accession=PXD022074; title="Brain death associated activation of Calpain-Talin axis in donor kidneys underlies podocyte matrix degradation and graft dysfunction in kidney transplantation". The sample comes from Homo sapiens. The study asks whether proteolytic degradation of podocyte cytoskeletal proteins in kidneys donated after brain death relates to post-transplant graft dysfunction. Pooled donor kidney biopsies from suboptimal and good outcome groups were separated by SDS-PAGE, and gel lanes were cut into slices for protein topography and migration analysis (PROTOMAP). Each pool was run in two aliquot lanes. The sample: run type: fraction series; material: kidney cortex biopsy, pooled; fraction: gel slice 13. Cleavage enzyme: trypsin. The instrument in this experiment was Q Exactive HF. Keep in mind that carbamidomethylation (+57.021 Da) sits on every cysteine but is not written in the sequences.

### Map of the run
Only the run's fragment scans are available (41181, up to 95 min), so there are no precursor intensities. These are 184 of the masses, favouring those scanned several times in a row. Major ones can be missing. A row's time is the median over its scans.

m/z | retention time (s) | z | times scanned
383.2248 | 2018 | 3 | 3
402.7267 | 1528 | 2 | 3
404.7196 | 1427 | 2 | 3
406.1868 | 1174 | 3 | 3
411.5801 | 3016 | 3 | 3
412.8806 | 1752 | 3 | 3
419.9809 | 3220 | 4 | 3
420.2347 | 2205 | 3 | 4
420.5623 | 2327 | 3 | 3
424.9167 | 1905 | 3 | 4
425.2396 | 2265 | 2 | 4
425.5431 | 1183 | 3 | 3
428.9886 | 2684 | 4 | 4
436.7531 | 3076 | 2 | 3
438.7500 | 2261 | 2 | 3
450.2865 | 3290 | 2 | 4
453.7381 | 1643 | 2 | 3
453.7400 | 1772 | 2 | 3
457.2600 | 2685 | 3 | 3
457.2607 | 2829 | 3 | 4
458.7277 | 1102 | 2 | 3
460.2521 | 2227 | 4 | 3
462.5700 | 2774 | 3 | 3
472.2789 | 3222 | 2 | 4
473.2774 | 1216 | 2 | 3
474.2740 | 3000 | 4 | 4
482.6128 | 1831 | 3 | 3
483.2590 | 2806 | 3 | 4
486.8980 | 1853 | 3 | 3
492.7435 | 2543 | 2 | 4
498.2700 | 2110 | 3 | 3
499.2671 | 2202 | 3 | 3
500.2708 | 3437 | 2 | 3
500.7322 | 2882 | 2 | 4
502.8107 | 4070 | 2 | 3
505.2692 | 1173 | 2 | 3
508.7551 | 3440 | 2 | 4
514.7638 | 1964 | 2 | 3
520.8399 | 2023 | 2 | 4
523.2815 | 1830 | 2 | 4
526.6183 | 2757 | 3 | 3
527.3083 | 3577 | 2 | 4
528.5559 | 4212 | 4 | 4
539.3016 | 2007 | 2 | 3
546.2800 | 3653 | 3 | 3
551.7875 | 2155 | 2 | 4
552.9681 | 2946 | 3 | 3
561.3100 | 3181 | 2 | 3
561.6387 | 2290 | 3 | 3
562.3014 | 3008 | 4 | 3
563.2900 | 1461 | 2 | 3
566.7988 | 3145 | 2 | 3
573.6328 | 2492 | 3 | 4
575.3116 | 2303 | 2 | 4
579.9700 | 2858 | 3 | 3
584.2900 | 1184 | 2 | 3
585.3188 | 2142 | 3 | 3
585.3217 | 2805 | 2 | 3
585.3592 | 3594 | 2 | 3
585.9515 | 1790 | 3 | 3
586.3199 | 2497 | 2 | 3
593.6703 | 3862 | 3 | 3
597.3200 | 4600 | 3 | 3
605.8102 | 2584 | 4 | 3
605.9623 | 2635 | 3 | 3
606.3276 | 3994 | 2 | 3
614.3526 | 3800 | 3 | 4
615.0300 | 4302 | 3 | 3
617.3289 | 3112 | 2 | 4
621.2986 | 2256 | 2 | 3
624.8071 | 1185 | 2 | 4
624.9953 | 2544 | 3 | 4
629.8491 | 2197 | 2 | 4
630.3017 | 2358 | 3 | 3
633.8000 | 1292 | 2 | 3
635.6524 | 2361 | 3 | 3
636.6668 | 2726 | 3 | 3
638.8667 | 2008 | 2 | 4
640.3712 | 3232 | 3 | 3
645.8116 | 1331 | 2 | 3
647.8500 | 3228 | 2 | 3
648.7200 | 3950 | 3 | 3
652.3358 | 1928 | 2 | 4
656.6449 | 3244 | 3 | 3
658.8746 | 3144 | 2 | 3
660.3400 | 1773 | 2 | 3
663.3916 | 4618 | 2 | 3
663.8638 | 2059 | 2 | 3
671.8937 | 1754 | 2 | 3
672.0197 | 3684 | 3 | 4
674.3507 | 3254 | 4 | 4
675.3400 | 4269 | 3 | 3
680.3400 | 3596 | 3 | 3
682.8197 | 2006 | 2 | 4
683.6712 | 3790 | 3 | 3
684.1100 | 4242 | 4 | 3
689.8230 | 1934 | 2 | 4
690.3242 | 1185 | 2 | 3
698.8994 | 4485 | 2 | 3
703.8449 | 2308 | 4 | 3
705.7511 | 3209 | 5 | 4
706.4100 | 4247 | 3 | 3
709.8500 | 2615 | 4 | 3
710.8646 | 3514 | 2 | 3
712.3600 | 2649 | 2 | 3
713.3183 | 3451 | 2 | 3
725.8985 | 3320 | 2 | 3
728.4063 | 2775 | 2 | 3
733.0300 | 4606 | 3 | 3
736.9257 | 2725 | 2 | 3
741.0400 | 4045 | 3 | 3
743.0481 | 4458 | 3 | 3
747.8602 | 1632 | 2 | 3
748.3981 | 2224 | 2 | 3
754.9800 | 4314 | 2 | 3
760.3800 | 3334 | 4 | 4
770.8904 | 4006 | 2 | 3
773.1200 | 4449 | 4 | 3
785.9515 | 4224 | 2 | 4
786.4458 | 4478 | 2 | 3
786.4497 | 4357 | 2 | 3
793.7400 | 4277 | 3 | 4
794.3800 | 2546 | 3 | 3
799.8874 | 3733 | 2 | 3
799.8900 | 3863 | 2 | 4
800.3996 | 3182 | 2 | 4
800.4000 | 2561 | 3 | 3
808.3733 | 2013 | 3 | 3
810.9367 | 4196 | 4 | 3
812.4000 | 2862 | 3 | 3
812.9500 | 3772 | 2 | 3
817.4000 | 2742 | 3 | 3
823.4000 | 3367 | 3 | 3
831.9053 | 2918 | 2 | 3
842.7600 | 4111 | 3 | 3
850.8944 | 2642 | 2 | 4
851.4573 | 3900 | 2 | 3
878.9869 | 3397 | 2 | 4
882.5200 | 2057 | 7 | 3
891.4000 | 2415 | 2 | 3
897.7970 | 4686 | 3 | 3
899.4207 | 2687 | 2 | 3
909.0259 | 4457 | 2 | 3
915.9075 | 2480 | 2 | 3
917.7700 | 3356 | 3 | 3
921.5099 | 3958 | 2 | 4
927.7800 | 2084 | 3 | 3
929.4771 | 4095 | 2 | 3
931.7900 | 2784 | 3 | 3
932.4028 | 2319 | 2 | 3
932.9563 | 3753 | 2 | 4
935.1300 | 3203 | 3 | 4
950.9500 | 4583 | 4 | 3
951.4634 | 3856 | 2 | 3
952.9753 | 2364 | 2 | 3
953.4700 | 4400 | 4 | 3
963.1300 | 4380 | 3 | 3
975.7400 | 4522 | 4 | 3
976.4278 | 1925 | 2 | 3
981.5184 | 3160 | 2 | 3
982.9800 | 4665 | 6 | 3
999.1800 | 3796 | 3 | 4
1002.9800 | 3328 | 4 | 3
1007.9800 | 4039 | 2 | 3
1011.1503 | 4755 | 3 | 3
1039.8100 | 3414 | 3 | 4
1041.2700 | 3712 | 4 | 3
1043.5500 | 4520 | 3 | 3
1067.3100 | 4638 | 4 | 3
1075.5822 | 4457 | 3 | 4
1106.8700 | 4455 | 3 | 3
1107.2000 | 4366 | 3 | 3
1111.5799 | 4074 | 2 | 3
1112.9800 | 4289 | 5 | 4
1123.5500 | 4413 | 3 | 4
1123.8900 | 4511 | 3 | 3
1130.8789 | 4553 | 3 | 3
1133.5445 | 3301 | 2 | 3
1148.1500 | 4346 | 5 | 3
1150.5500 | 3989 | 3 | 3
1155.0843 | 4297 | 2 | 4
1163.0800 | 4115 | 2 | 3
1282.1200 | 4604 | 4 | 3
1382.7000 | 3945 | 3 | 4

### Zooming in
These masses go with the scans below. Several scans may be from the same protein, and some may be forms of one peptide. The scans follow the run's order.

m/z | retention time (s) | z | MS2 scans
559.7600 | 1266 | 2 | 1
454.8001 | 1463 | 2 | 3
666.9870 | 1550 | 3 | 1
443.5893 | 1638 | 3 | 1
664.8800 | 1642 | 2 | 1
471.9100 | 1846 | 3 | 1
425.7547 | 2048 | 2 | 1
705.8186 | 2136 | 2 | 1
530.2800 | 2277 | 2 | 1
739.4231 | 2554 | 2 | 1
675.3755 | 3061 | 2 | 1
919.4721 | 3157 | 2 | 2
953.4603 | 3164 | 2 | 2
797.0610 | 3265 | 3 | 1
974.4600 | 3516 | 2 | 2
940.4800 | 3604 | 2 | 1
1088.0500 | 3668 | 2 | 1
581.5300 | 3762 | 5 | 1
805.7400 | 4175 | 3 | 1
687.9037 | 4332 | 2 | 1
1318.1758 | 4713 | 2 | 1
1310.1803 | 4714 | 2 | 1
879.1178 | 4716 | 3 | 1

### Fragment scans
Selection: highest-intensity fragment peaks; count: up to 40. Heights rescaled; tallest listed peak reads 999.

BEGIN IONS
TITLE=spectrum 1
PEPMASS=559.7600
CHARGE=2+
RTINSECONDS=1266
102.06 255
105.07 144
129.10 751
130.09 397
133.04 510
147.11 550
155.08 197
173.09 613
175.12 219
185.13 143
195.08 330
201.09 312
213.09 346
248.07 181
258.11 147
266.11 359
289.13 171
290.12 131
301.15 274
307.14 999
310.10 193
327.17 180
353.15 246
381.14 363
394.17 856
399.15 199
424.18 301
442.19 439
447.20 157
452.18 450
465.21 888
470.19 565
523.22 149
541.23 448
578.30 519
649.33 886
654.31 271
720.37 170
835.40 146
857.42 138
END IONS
Fragment ions: y1+ +K 147.11; y2+ +C 307.14; y3+ +S 394.17; b2+ +QE 258.11; b4+ +SP 442.19; y1-H2O+ 129.10; y1-NH3+ 130.09; y2-H2O+ 289.13; y2-NH3+ 290.12; b4-H2O+ 424.18; Imm-E 102.06; Imm-C(cam) 133.04
Top hit: QESPSVPSCK - 85%
Protein: Centrosome-associated protein 350 (CEP350, Q5VT06)

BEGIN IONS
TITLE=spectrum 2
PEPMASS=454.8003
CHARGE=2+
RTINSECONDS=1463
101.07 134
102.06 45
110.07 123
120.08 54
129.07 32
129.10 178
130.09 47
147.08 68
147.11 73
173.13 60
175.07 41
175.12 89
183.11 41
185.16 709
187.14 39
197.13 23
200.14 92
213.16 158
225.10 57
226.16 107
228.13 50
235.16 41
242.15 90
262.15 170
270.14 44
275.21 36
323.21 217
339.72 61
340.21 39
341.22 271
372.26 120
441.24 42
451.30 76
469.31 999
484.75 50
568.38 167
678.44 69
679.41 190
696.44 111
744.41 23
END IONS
Fragment ions: y1+ +K 147.11; y2+ +K 275.21; y3+ +P 372.26; y4+ +P 469.31; y4++ 235.16; y5+ +V 568.38; y6+ +Q 696.44; b2+ +VI 213.16; b3+ +Q 341.22; y1-H2O+ 129.10; y1-NH3+ 130.09; y4-H2O+ 451.30; y6-NH3+ 679.41; b3-H2O+ 323.21; a2+ 185.16; int(VP) 197.13; int(QV-CO) 200.14; int(PK) 226.16; int(QV) 228.13; int(IQ) 242.15; Imm-Q 101.07
Top hit: VIQVPPKK - 99%
Protein: Methanethiol oxidase (SELENBP1, Q13228)

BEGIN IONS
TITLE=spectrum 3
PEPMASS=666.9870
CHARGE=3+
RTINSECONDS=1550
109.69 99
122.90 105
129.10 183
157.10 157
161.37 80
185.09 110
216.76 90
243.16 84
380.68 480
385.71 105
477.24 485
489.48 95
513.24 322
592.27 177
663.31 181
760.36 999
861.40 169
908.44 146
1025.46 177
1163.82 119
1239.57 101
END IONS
Fragment ions: y4+ 477.24; y5+ +N(+0.98) 592.27; y6+ +A 663.31; y7+ +P 760.36; y7++ 380.68; y8+ +T 861.40; b2+ +SP 185.09; b10+ 1025.46; b10++ 513.24; a2+ 157.10
Top hit: SPPREGSQGELTPAN(+0.98)SQSR - 90%
Protein: COP9 signalosome complex subunit 1 (GPS1, Q13098)

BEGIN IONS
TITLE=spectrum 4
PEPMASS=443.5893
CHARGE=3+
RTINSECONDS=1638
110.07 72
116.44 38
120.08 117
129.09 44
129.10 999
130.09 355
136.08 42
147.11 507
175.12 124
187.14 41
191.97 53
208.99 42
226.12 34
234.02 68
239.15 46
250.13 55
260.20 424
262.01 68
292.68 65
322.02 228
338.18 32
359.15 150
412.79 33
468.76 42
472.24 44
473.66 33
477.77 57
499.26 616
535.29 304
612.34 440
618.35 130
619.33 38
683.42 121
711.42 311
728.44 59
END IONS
Fragment ions: y1+ +K 147.11; y2+ +I 260.20; y5+ +KDD 618.35; b4+ 499.26; b4++ 250.13; b5+ +L 612.34; b6+ +V 711.42; b8++ +KD 477.77; b9++ +D 535.29; y1-H2O+ 129.10; y1-NH3+ 130.09; y4-H2O+ 472.24; b2-NH3+ 239.15; b2-NH3++ 120.08; b8-H2O++ 468.76; a6+ 683.42; int(KDD) 359.15
Top hit: VRQDLVKDDIK - 99%
Protein: Pyruvate dehydrogenase protein X component, mitochondrial (PDHX, O00330)

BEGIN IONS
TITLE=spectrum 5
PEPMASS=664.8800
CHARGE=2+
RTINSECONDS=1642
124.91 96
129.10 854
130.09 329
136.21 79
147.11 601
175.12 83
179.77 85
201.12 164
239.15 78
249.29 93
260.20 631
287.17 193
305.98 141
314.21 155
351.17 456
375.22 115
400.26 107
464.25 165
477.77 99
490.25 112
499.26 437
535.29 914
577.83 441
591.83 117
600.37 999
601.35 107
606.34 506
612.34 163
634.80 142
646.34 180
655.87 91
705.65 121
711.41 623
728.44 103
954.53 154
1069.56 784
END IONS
Same neutral mass as scan 4, in a different charge state and at about the same time. Shared peaks include scan 4's b4+, b5+, b6+, b8++, b9++, y1+ and y2+.
Fragment ions: y1+ +K 147.11; y2+ +I 260.20; y3+ +D 375.22; y4+ +D 490.25; b4+ 499.26; b5+ +L 612.34; b6+ +V 711.41; b8+ +KD 954.53; b8++ 477.77; b9+ +D 1069.56; b9++ 535.29; b10++ +I 591.83; y1-H2O+ 129.10; y1-NH3+ 130.09; y8-H2O++ 464.25; y10-H2O++ 606.34; b2-NH3+ 239.15; prec-H2O++ 655.87
Top hit: VRQDLVKDDIK - 99%
Protein: Pyruvate dehydrogenase protein X component, mitochondrial (PDHX, O00330)

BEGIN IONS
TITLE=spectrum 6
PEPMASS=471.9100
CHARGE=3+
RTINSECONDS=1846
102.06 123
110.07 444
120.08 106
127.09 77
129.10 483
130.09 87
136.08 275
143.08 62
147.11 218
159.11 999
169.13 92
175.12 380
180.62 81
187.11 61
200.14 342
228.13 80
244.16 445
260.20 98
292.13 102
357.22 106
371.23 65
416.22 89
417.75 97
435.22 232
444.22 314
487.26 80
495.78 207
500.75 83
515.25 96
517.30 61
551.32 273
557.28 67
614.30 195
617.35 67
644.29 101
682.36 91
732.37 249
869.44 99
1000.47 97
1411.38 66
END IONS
Fragment ions: y1+ +R 175.12; y4+ +KWQ 617.35; y5+ +D 732.37; y6+ +H 869.44; y6++ 435.22; y7+ +M 1000.47; y7++ 500.75; y8++ +I 557.28; y9++ +N 614.30; b2+ +SV 187.11; a2+ 159.11; int(NI-CO) 200.14; int(NI) 228.13; Imm-H 110.07
Top hit: SVNIMHDKWQR - 90%
Protein: Cytochrome P450 4F11 (CYP4F11, Q9HBI6)

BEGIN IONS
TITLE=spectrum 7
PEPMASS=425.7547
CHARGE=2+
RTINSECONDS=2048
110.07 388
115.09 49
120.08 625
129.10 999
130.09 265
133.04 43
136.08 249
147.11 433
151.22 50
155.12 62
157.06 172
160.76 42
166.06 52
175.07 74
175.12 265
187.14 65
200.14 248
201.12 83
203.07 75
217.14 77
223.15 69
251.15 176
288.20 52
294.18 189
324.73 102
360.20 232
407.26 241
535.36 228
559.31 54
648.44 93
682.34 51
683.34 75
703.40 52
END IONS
Fragment ions: y1+ +K 147.11; y2+ +F 294.18; y3+ +L 407.26; y4+ +K 535.36; y5+ +I 648.44; y5++ 324.73; b2+ +SD 203.07; y1-H2O+ 129.10; y1-NH3+ 130.09; a2+ 175.07; Imm-F 120.08
Top hit: SDIKLFK - 98%
Protein: Serine palmitoyltransferase 1 (SPTLC1, O15269)

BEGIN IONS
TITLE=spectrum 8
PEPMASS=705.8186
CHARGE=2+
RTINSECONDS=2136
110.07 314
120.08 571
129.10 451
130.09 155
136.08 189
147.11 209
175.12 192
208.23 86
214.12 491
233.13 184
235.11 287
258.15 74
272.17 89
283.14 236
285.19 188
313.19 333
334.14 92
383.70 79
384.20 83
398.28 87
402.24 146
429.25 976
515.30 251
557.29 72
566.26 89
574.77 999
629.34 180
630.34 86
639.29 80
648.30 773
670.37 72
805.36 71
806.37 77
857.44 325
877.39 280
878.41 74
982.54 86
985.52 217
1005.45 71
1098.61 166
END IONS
Fragment ions: y1+ +R 175.12; y2+ +P 272.17; y4+ +SR 515.30; y5+ +D 630.34; y9++ 574.77; y10++ +F 648.30; y9-NH3++ 566.26; y10-H2O++ 639.29; a2+ 235.11; Imm-F 120.08; Imm-Y 136.08
Top hit: DFPYEEDSRPR - 99%
Protein: Splicing factor 45 (RBM17, Q96I25)

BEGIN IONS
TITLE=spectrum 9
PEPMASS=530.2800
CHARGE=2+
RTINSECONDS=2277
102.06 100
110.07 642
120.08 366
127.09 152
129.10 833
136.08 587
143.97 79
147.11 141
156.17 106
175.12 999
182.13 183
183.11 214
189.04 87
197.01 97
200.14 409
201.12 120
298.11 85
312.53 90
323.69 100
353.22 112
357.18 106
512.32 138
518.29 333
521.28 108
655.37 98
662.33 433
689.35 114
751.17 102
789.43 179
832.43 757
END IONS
Fragment ions: none made
Top hit: no reliable match

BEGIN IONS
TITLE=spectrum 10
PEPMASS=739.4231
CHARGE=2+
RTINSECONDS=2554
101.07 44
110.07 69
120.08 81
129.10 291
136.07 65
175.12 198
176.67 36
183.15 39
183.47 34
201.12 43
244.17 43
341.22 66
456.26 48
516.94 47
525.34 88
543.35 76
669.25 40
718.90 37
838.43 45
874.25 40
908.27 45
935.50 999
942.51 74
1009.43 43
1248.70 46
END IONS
Fragment ions: y1+ +R 175.12; y8+ 838.43; y9+ +P 935.50; y12+ +VTI 1248.70; b5+ 543.35; b5-H2O+ 525.34; int(TV) 201.12; Imm-F 120.08
Top hit: KTVTIPSGSTLAFR - 90%
Protein: Gasdermin-D (GSDMD, P57764)

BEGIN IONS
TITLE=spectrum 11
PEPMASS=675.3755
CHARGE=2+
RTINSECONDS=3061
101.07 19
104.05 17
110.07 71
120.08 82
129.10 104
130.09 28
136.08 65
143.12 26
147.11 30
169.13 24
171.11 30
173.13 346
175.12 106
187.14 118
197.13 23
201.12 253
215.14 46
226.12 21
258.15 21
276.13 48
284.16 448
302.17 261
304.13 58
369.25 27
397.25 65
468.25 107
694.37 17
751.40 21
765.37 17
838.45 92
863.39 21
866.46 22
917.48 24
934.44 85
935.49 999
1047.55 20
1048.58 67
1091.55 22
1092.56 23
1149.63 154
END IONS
Fragment ions: y1+ +R 175.12; y9+ 935.49; y9++ 468.25; y10+ +I 1048.58; y11+ +T 1149.63; b2+ +TV 201.12; b3+ +T 302.17; y9-H2O+ 917.48; b3-H2O+ 284.16; b4-H2O+ 397.25; a2+ 173.13; int(TI-CO) 187.14; int(TI-H2O) 197.13; int(TI) 215.14; Imm-F 120.08
Top hit: TVTIPSGSTLAFR - 99%
Protein: Gasdermin-D (GSDMD, P57764)

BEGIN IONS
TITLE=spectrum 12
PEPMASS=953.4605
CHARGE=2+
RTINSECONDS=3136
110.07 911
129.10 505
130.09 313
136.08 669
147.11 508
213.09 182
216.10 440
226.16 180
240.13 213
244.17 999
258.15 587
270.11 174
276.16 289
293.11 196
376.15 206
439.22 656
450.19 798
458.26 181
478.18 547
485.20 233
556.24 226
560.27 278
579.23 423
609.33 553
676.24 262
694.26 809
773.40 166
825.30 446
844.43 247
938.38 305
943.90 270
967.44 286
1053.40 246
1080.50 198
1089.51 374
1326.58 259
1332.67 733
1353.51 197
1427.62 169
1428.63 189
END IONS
Fragment ions: y1+ +K 147.11; y2+ +P 244.17; y4+ +VD 458.26; y7+ +TVD 773.40; y8+ +A 844.43; y12+ 1332.67; b2+ +NT 216.10; y1-H2O+ 129.10; y1-NH3+ 130.09; y2-H2O+ 226.16; b5-H2O+ 485.20; b6-H2O+ 556.24; int(PDY) 376.15; int(PDYLA) 560.27; Imm-Y 136.08
Top hit: NTGTEAPDYLATVDVDPK - 90%
Protein: Methanethiol oxidase (SELENBP1, Q13228)

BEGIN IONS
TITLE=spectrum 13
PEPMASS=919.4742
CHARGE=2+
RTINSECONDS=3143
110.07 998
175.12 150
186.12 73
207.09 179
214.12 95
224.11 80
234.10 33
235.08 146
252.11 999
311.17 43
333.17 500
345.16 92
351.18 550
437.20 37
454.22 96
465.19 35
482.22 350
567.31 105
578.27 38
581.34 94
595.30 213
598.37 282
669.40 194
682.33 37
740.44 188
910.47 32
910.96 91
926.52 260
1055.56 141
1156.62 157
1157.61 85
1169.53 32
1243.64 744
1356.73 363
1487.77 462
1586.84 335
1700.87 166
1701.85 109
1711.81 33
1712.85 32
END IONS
Fragment ions: y1+ +R 175.12; y5+ 598.37; y6+ +A 669.40; y7+ +A 740.44; y8+ +W 926.52; y9+ +E 1055.56; y10+ +T 1156.62; y11+ +S 1243.64; y12+ +I 1356.73; y13+ +M 1487.77; y14+ +V 1586.84; y15+ +N 1700.87; b2+ +HN 252.11; b3+ +V 351.18; b4+ +M 482.22; b5+ +I 595.30; b6+ +S 682.33; y5-NH3+ 581.34; b2-H2O+ 234.10; b2-NH3+ 235.08; b3-H2O+ 333.17; b4-NH3+ 465.19; b5-NH3+ 578.27; a2+ 224.11; a4+ 454.22; a5+ 567.31; prec-H2O++ 910.47; prec-NH3++ 910.96; int(NV-CO) 186.12; int(NV) 214.12; int(PNV) 311.17; int(NVM) 345.16; Imm-H 110.07
Top hit: HNVMISTEWAAPNVLR - 99%
Protein: Methanethiol oxidase (SELENBP1, Q13228)

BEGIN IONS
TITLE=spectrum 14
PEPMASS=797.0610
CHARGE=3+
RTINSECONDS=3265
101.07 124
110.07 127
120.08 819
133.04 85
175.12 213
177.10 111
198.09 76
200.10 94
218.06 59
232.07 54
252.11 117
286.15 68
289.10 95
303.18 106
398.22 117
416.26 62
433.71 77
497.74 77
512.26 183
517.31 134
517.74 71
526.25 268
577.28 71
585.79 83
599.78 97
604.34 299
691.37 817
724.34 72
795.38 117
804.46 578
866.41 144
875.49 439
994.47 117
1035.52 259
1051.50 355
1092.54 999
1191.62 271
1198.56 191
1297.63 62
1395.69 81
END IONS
Fragment ions: y1+ +R 175.12; y2+ +Q 303.18; y3+ +I 416.26; y4+ +T 517.31; y5+ +S 604.34; y6+ +S 691.37; y7+ +L 804.46; y8+ +A 875.49; y9+ +C 1035.52; y10+ +G 1092.54; y11+ +V 1191.62; y13+ +GF 1395.69; b3+ +FLH 398.22; b4+ +N 512.26; b6+ +PD 724.34; b7+ +A 795.38; b8+ +A 866.41; b8++ 433.71; b9+ +Q 994.47; b9++ 497.74; b10+ +G 1051.50; b10++ 526.25; b11+ +F 1198.56; b11++ 599.78; b12+ +V 1297.63; y2-NH3+ 286.15; b10-NH3++ 517.74; int(AQ) 200.10; int(GC) 218.06; int(CA) 232.07; int(HN) 252.11; int(GCA) 289.10; Imm-Q 101.07; Imm-H 110.07; Imm-F 120.08; Imm-C(cam) 133.04
Top hit: FLHNPDAAQGFVGCALSSTIQR - 99%
Protein: Methanethiol oxidase (SELENBP1, Q13228)

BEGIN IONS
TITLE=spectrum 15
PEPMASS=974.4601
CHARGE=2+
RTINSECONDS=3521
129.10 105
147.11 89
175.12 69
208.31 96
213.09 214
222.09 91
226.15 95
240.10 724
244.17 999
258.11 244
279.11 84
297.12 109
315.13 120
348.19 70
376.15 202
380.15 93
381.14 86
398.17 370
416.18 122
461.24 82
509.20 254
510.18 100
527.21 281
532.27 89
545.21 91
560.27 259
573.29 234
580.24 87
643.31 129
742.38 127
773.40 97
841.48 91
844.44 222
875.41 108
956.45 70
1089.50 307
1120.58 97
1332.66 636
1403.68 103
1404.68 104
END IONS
Compared with scan 12, the neutral mass is about 42.00 Da heavier. The peaks in common include scan 12's y1+, y2+, y7+, y8+ and y12+.
Fragment ions: y1+ +K 147.11; y2+ +P 244.17; y5+ +DVD 573.29; y7+ +TV 773.40; y8+ +A 844.44; y10+ +YL 1120.58; y12+ +PD 1332.66; y13+ +A 1403.68; b2+ +(+42.01)-NT 258.11; b3+ +G 315.13; b4+ +T 416.18; b5+ +E 545.21; y1-H2O+ 129.10; y2-H2O+ 226.15; b2-H2O+ 240.10; b3-H2O+ 297.12; b4-H2O+ 398.17; b5-H2O+ 527.21; int(PD) 213.09; int(PDY) 376.15; int(PDYLA) 560.27; y13+ isotope 1404.68
Top hit: (+42.01)-NTGTEAPDYLATVDVDPK - 90%
Protein: Methanethiol oxidase (SELENBP1, Q13228)

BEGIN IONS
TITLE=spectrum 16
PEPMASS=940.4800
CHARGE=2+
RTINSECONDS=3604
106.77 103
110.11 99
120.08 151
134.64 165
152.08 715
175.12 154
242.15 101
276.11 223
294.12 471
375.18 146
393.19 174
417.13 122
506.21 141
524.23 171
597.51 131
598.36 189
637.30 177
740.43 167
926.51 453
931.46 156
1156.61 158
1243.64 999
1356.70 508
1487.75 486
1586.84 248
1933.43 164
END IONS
Against scan 13, this peptide measures about 42.01 Da heavier. Shared peaks include scan 13's y5+, y7+, y8+, y10+, y11+, y12+, y13+ and y14+. Shifted by that mass: that scan's b2+ to 294.12, b3+ to 393.19, b4+ to 524.23, b5+ to 637.30.
Fragment ions: y1+ +R 175.12; y5+ 598.36; y7+ +AA 740.43; y8+ +W 926.51; y10+ +TE 1156.61; y11+ +S 1243.64; y12+ +I 1356.70; y13+ +M 1487.75; y14+ +V 1586.84; b2+ +(+42.01)-HN 294.12; b3+ +V 393.19; b4+ +M 524.23; b5+ +I 637.30; b2-H2O+ 276.11; b3-H2O+ 375.18; b4-H2O+ 506.21; a1+ 152.08; prec-H2O++ 931.46
Top hit: (+42.01)-HNVMISTEWAAPNVLR - 90%
Protein: Methanethiol oxidase (SELENBP1, Q13228)

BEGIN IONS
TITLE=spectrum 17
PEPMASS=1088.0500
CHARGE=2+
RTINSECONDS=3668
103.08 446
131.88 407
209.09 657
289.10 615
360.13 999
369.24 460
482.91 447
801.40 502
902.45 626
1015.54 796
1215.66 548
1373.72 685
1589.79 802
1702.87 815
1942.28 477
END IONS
Fragment ions: y7+ 801.40; y8+ +T 902.45; y9+ +I 1015.54; y11+ +SL 1215.66; y13+ +GT 1373.72; y15+ +DT 1589.79; y16+ +L 1702.87; b3+ +GCA 289.10; b4+ +A 360.13
Top hit: GCAAILDTGTSLITGPTEEIR - 90%
Protein: Napsin-A (NAPSA, O96009)

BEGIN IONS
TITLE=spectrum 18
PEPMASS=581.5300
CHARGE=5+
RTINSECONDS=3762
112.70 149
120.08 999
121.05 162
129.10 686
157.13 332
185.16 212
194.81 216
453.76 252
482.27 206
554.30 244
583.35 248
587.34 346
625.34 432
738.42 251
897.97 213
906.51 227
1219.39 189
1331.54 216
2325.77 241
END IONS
Fragment ions: y4+ 554.30; y5+ +A 625.34; y6+ +L 738.42; y8+ +PA 906.51; y8++ 453.76; y9++ +G 482.27; y11++ +PL 587.34; b6+ 583.35; Imm-F 120.08
Top hit: GGLKLNPNFLVDFGKEPLGPALAHELR picked at isotope +1 - 80%; else GGLKLNPN(+0.98)FLVDFGKEPLGPALAHELR - 5%
The 1 Da shift has two readings: isotope or deamidation.
Protein: Methanethiol oxidase (SELENBP1, Q13228)

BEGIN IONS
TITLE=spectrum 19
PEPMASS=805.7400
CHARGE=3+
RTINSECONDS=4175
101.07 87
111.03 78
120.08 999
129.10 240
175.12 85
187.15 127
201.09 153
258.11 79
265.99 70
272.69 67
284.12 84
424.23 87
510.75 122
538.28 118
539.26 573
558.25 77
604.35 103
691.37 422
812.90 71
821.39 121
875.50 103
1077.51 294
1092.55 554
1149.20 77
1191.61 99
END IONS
Compared with scan 14, the neutral mass is about 26.04 Da heavier. Recurring here: scan 14's y1+, y5+, y6+, y8+, y10+ and y11+. Moved by the same mass, divided by the ion's charge: scan 14's b9++ to 510.75, b10++ to 539.26.
Fragment ions: y1+ +R 175.12; y5+ 604.35; y6+ +S 691.37; y8+ +AL 875.50; y10+ +GC 1092.55; y11+ +V 1191.61; b3+ +(+26.02)-FLH 424.23; b4+ +N 538.28; b7+ +PDA 821.39; b9++ +AQ 510.75; b10+ +G 1077.51; b10++ 539.26; int(DAA) 258.11; Imm-Q 101.07; Imm-F 120.08
Top hit: (+26.02)-FLHNPDAAQGFVGCALSSTIQR - 80%
Protein: Methanethiol oxidase (SELENBP1, Q13228), if the peptide is right

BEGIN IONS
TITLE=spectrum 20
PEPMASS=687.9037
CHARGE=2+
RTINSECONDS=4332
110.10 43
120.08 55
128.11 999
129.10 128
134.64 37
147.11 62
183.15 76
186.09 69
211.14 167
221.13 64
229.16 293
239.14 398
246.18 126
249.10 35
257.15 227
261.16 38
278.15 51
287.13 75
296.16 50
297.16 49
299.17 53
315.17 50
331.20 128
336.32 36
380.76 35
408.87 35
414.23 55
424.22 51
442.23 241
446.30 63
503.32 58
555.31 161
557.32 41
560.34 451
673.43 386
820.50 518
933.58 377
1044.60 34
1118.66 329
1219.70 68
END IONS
Fragment ions: y1+ +K 147.11; y2+ +V 246.18; y4+ +SI 446.30; y5+ +G 503.32; y6+ +G 560.34; y7+ +L 673.43; y8+ +F 820.50; y9+ +L 933.58; y11+ +GQ 1118.66; y12+ +T 1219.70; b2+ +(+42.01)-LT 257.15; b4+ +GQ 442.23; b5+ +L 555.31; y1-H2O+ 129.10; y10-NH3+ 1044.60; b2-H2O+ 239.14; b3-H2O+ 296.16; b4-H2O+ 424.22; a1+ 128.11; a2+ 229.16; a4+ 414.23; int(GQ) 186.09; int(LF) 261.16; int(TGQ) 287.13; int(GQL) 299.17; Imm-F 120.08
Top hit: (+42.01)-LTGQLFLGGSIVK - 85%
Protein: Methanethiol oxidase (SELENBP1, Q13228)

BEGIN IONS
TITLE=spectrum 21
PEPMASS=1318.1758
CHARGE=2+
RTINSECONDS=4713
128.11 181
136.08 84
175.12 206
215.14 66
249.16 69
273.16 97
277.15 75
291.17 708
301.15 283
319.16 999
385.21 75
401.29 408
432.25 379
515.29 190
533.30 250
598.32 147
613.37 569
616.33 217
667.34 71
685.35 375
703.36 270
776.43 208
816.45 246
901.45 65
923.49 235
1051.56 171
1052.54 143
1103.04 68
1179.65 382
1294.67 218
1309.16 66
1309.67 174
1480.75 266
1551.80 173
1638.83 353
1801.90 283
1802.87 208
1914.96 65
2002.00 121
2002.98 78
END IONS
Fragment ions: y1+ +R 175.12; y3+ +LI 401.29; y5+ +PD 613.37; y6+ +Y 776.43; y7+ +F 923.49; y8+ +Q 1051.56; y9+ +K 1179.65; y10+ +D 1294.67; y11+ +W 1480.75; y12+ +A 1551.80; y13+ +S 1638.83; y14+ +Y 1801.90; y14++ 901.45; y15+ +L 1914.96; y16+ +S 2002.00; b2+ +(+42.01)-LY 319.16; b3+ +I 432.25; b4+ +T 533.30; b2-H2O+ 301.15; b4-H2O+ 515.29; b5-H2O+ 616.33; b6-H2O+ 703.36; b7-H2O+ 816.45; a1+ 128.11; a2+ 291.17; prec-H2O++ 1309.16; prec-NH3++ 1309.67; int(IT) 215.14; int(YI-CO) 249.16; int(YI) 277.15; Imm-Y 136.08
Top hit: (+42.01)-LYITTSLYSAWDKQFYPDLIR - 90%
Protein: Methanethiol oxidase (SELENBP1, Q13228)

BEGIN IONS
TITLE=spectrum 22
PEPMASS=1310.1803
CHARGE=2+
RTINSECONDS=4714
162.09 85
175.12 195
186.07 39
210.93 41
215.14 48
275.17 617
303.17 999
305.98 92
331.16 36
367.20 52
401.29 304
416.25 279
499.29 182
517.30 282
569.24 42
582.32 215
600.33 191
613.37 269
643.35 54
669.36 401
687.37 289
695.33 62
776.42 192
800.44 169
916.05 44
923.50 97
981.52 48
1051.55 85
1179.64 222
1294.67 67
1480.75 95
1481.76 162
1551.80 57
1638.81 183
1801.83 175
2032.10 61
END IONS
Compared with scan 21, this peptide measures about 15.99 Da lighter. Recurring here: that scan's y6+, y7+, y8+, y9+, y10+, y11+, y12+ and y13+. Shifted by that mass: scan 21's b2+ to 303.17, b3+ to 416.25, b4+ to 517.30.
Fragment ions: y1+ +R 175.12; y3+ +LI 401.29; y5+ +PD 613.37; y6+ +Y 776.42; y7+ +F 923.50; y8+ +Q 1051.55; y9+ +K 1179.64; y10+ +D 1294.67; y11+ +W 1480.75; y12+ +A 1551.80; y13+ +S 1638.81; b2+ +(+26.02)-LY 303.17; b3+ +I 416.25; b4+ +T 517.30; b8+ 981.52; b4-H2O+ 499.29; b5-H2O+ 600.33; b6-H2O+ 687.37; b7-H2O+ 800.44; a2+ 275.17; int(IT) 215.14; y11+ isotope 1481.76
Top hit: (+26.02)-LYITTSLYSAWDKQFYPDLIR - 90%
Protein: Methanethiol oxidase (SELENBP1, Q13228)

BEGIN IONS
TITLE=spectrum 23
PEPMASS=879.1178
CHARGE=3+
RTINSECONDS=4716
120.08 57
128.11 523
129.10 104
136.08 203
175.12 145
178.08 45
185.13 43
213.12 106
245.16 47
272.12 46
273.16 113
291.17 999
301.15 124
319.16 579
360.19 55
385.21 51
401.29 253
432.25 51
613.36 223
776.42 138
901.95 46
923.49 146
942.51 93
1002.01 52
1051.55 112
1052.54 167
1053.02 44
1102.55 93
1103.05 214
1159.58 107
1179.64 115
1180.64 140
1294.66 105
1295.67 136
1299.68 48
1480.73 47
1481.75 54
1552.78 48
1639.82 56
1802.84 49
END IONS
Same neutral mass as scan 21, in a different charge state and at about the same time. The peaks in common include scan 21's y3+, y5+, y6+, y7+, y8+, y9+, y10+ and y11+.
Fragment ions: y1+ +R 175.12; y3+ +LI 401.29; y5+ +PD 613.36; y6+ +Y 776.42; y7+ +F 923.49; y8+ +Q 1051.55; y9+ +K 1179.64; y10+ +D 1294.66; y11+ +W 1480.73; y18++ 1102.55; b2+ +(+42.01)-LY 319.16; b3+ +I 432.25; b2-H2O+ 301.15; a1+ 128.11; a2+ 291.17; Imm-F 120.08; Imm-Y 136.08; y18++ isotope 1103.05; y9+ isotope 1180.64; y10+ isotope 1295.67; y11+ isotope 1481.75
Top hit: (+42.01)-LYITTSLYSAWDKQFYPDLIR - 85%
Protein: Methanethiol oxidase (SELENBP1, Q13228)

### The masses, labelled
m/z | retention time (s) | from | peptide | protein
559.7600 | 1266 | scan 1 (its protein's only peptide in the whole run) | QESPSVPSCK | CEP350 (rests on one peptide)
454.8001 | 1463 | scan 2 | VIQVPPKK | SELENBP1
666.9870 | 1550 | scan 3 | SPPREGSQGELTPAN(+0.98)SQSR | GPS1
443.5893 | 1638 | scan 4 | VRQDLVKDDIK | PDHX
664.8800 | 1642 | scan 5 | VRQDLVKDDIK | PDHX
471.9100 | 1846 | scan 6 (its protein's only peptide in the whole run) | SVNIMHDKWQR | CYP4F11 (rests on one peptide)
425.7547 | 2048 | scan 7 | SDIKLFK | SPTLC1
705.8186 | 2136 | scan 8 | DFPYEEDSRPR | RBM17
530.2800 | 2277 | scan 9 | not assigned | -
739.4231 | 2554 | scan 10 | KTVTIPSGSTLAFR | GSDMD
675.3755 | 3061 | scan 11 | TVTIPSGSTLAFR | GSDMD
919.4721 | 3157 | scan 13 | HNVMISTEWAAPNVLR | SELENBP1
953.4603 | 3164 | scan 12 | NTGTEAPDYLATVDVDPK | SELENBP1
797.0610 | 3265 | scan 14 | FLHNPDAAQGFVGCALSSTIQR | SELENBP1
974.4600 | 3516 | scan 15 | (+42.01)-NTGTEAPDYLATVDVDPK | SELENBP1
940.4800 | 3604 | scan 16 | (+42.01)-HNVMISTEWAAPNVLR | SELENBP1
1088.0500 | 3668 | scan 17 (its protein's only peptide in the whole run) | GCAAILDTGTSLITGPTEEIR | NAPSA (rests on one peptide)
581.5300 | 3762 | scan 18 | GGLKLNPNFLVDFGKEPLGPALAHELR picked at isotope +1 (uncertain) | SELENBP1
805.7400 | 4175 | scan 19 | (+26.02)-FLHNPDAAQGFVGCALSSTIQR (uncertain) | SELENBP1, if the peptide is right
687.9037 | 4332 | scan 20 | (+42.01)-LTGQLFLGGSIVK | SELENBP1
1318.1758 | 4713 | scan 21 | (+42.01)-LYITTSLYSAWDKQFYPDLIR | SELENBP1
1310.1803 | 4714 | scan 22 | (+26.02)-LYITTSLYSAWDKQFYPDLIR | SELENBP1
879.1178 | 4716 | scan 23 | (+42.01)-LYITTSLYSAWDKQFYPDLIR | SELENBP1

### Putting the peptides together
- Scans 2, 12, 13, 14, 15, 16, 18, 20, 21, 22 and 23: 7 peptides of Methanethiol oxidase (SELENBP1, Q13228). These scans cover residues 35-52, 196-211, 255-276, 290-297, 345-357, 399-419 and 434-460 of its 472 residues. Scan 19 may belong here too.
- Scans 10 and 11: 2 peptides of Gasdermin-D (GSDMD, P57764). These scans cover residues 204-217 of its 484 residues.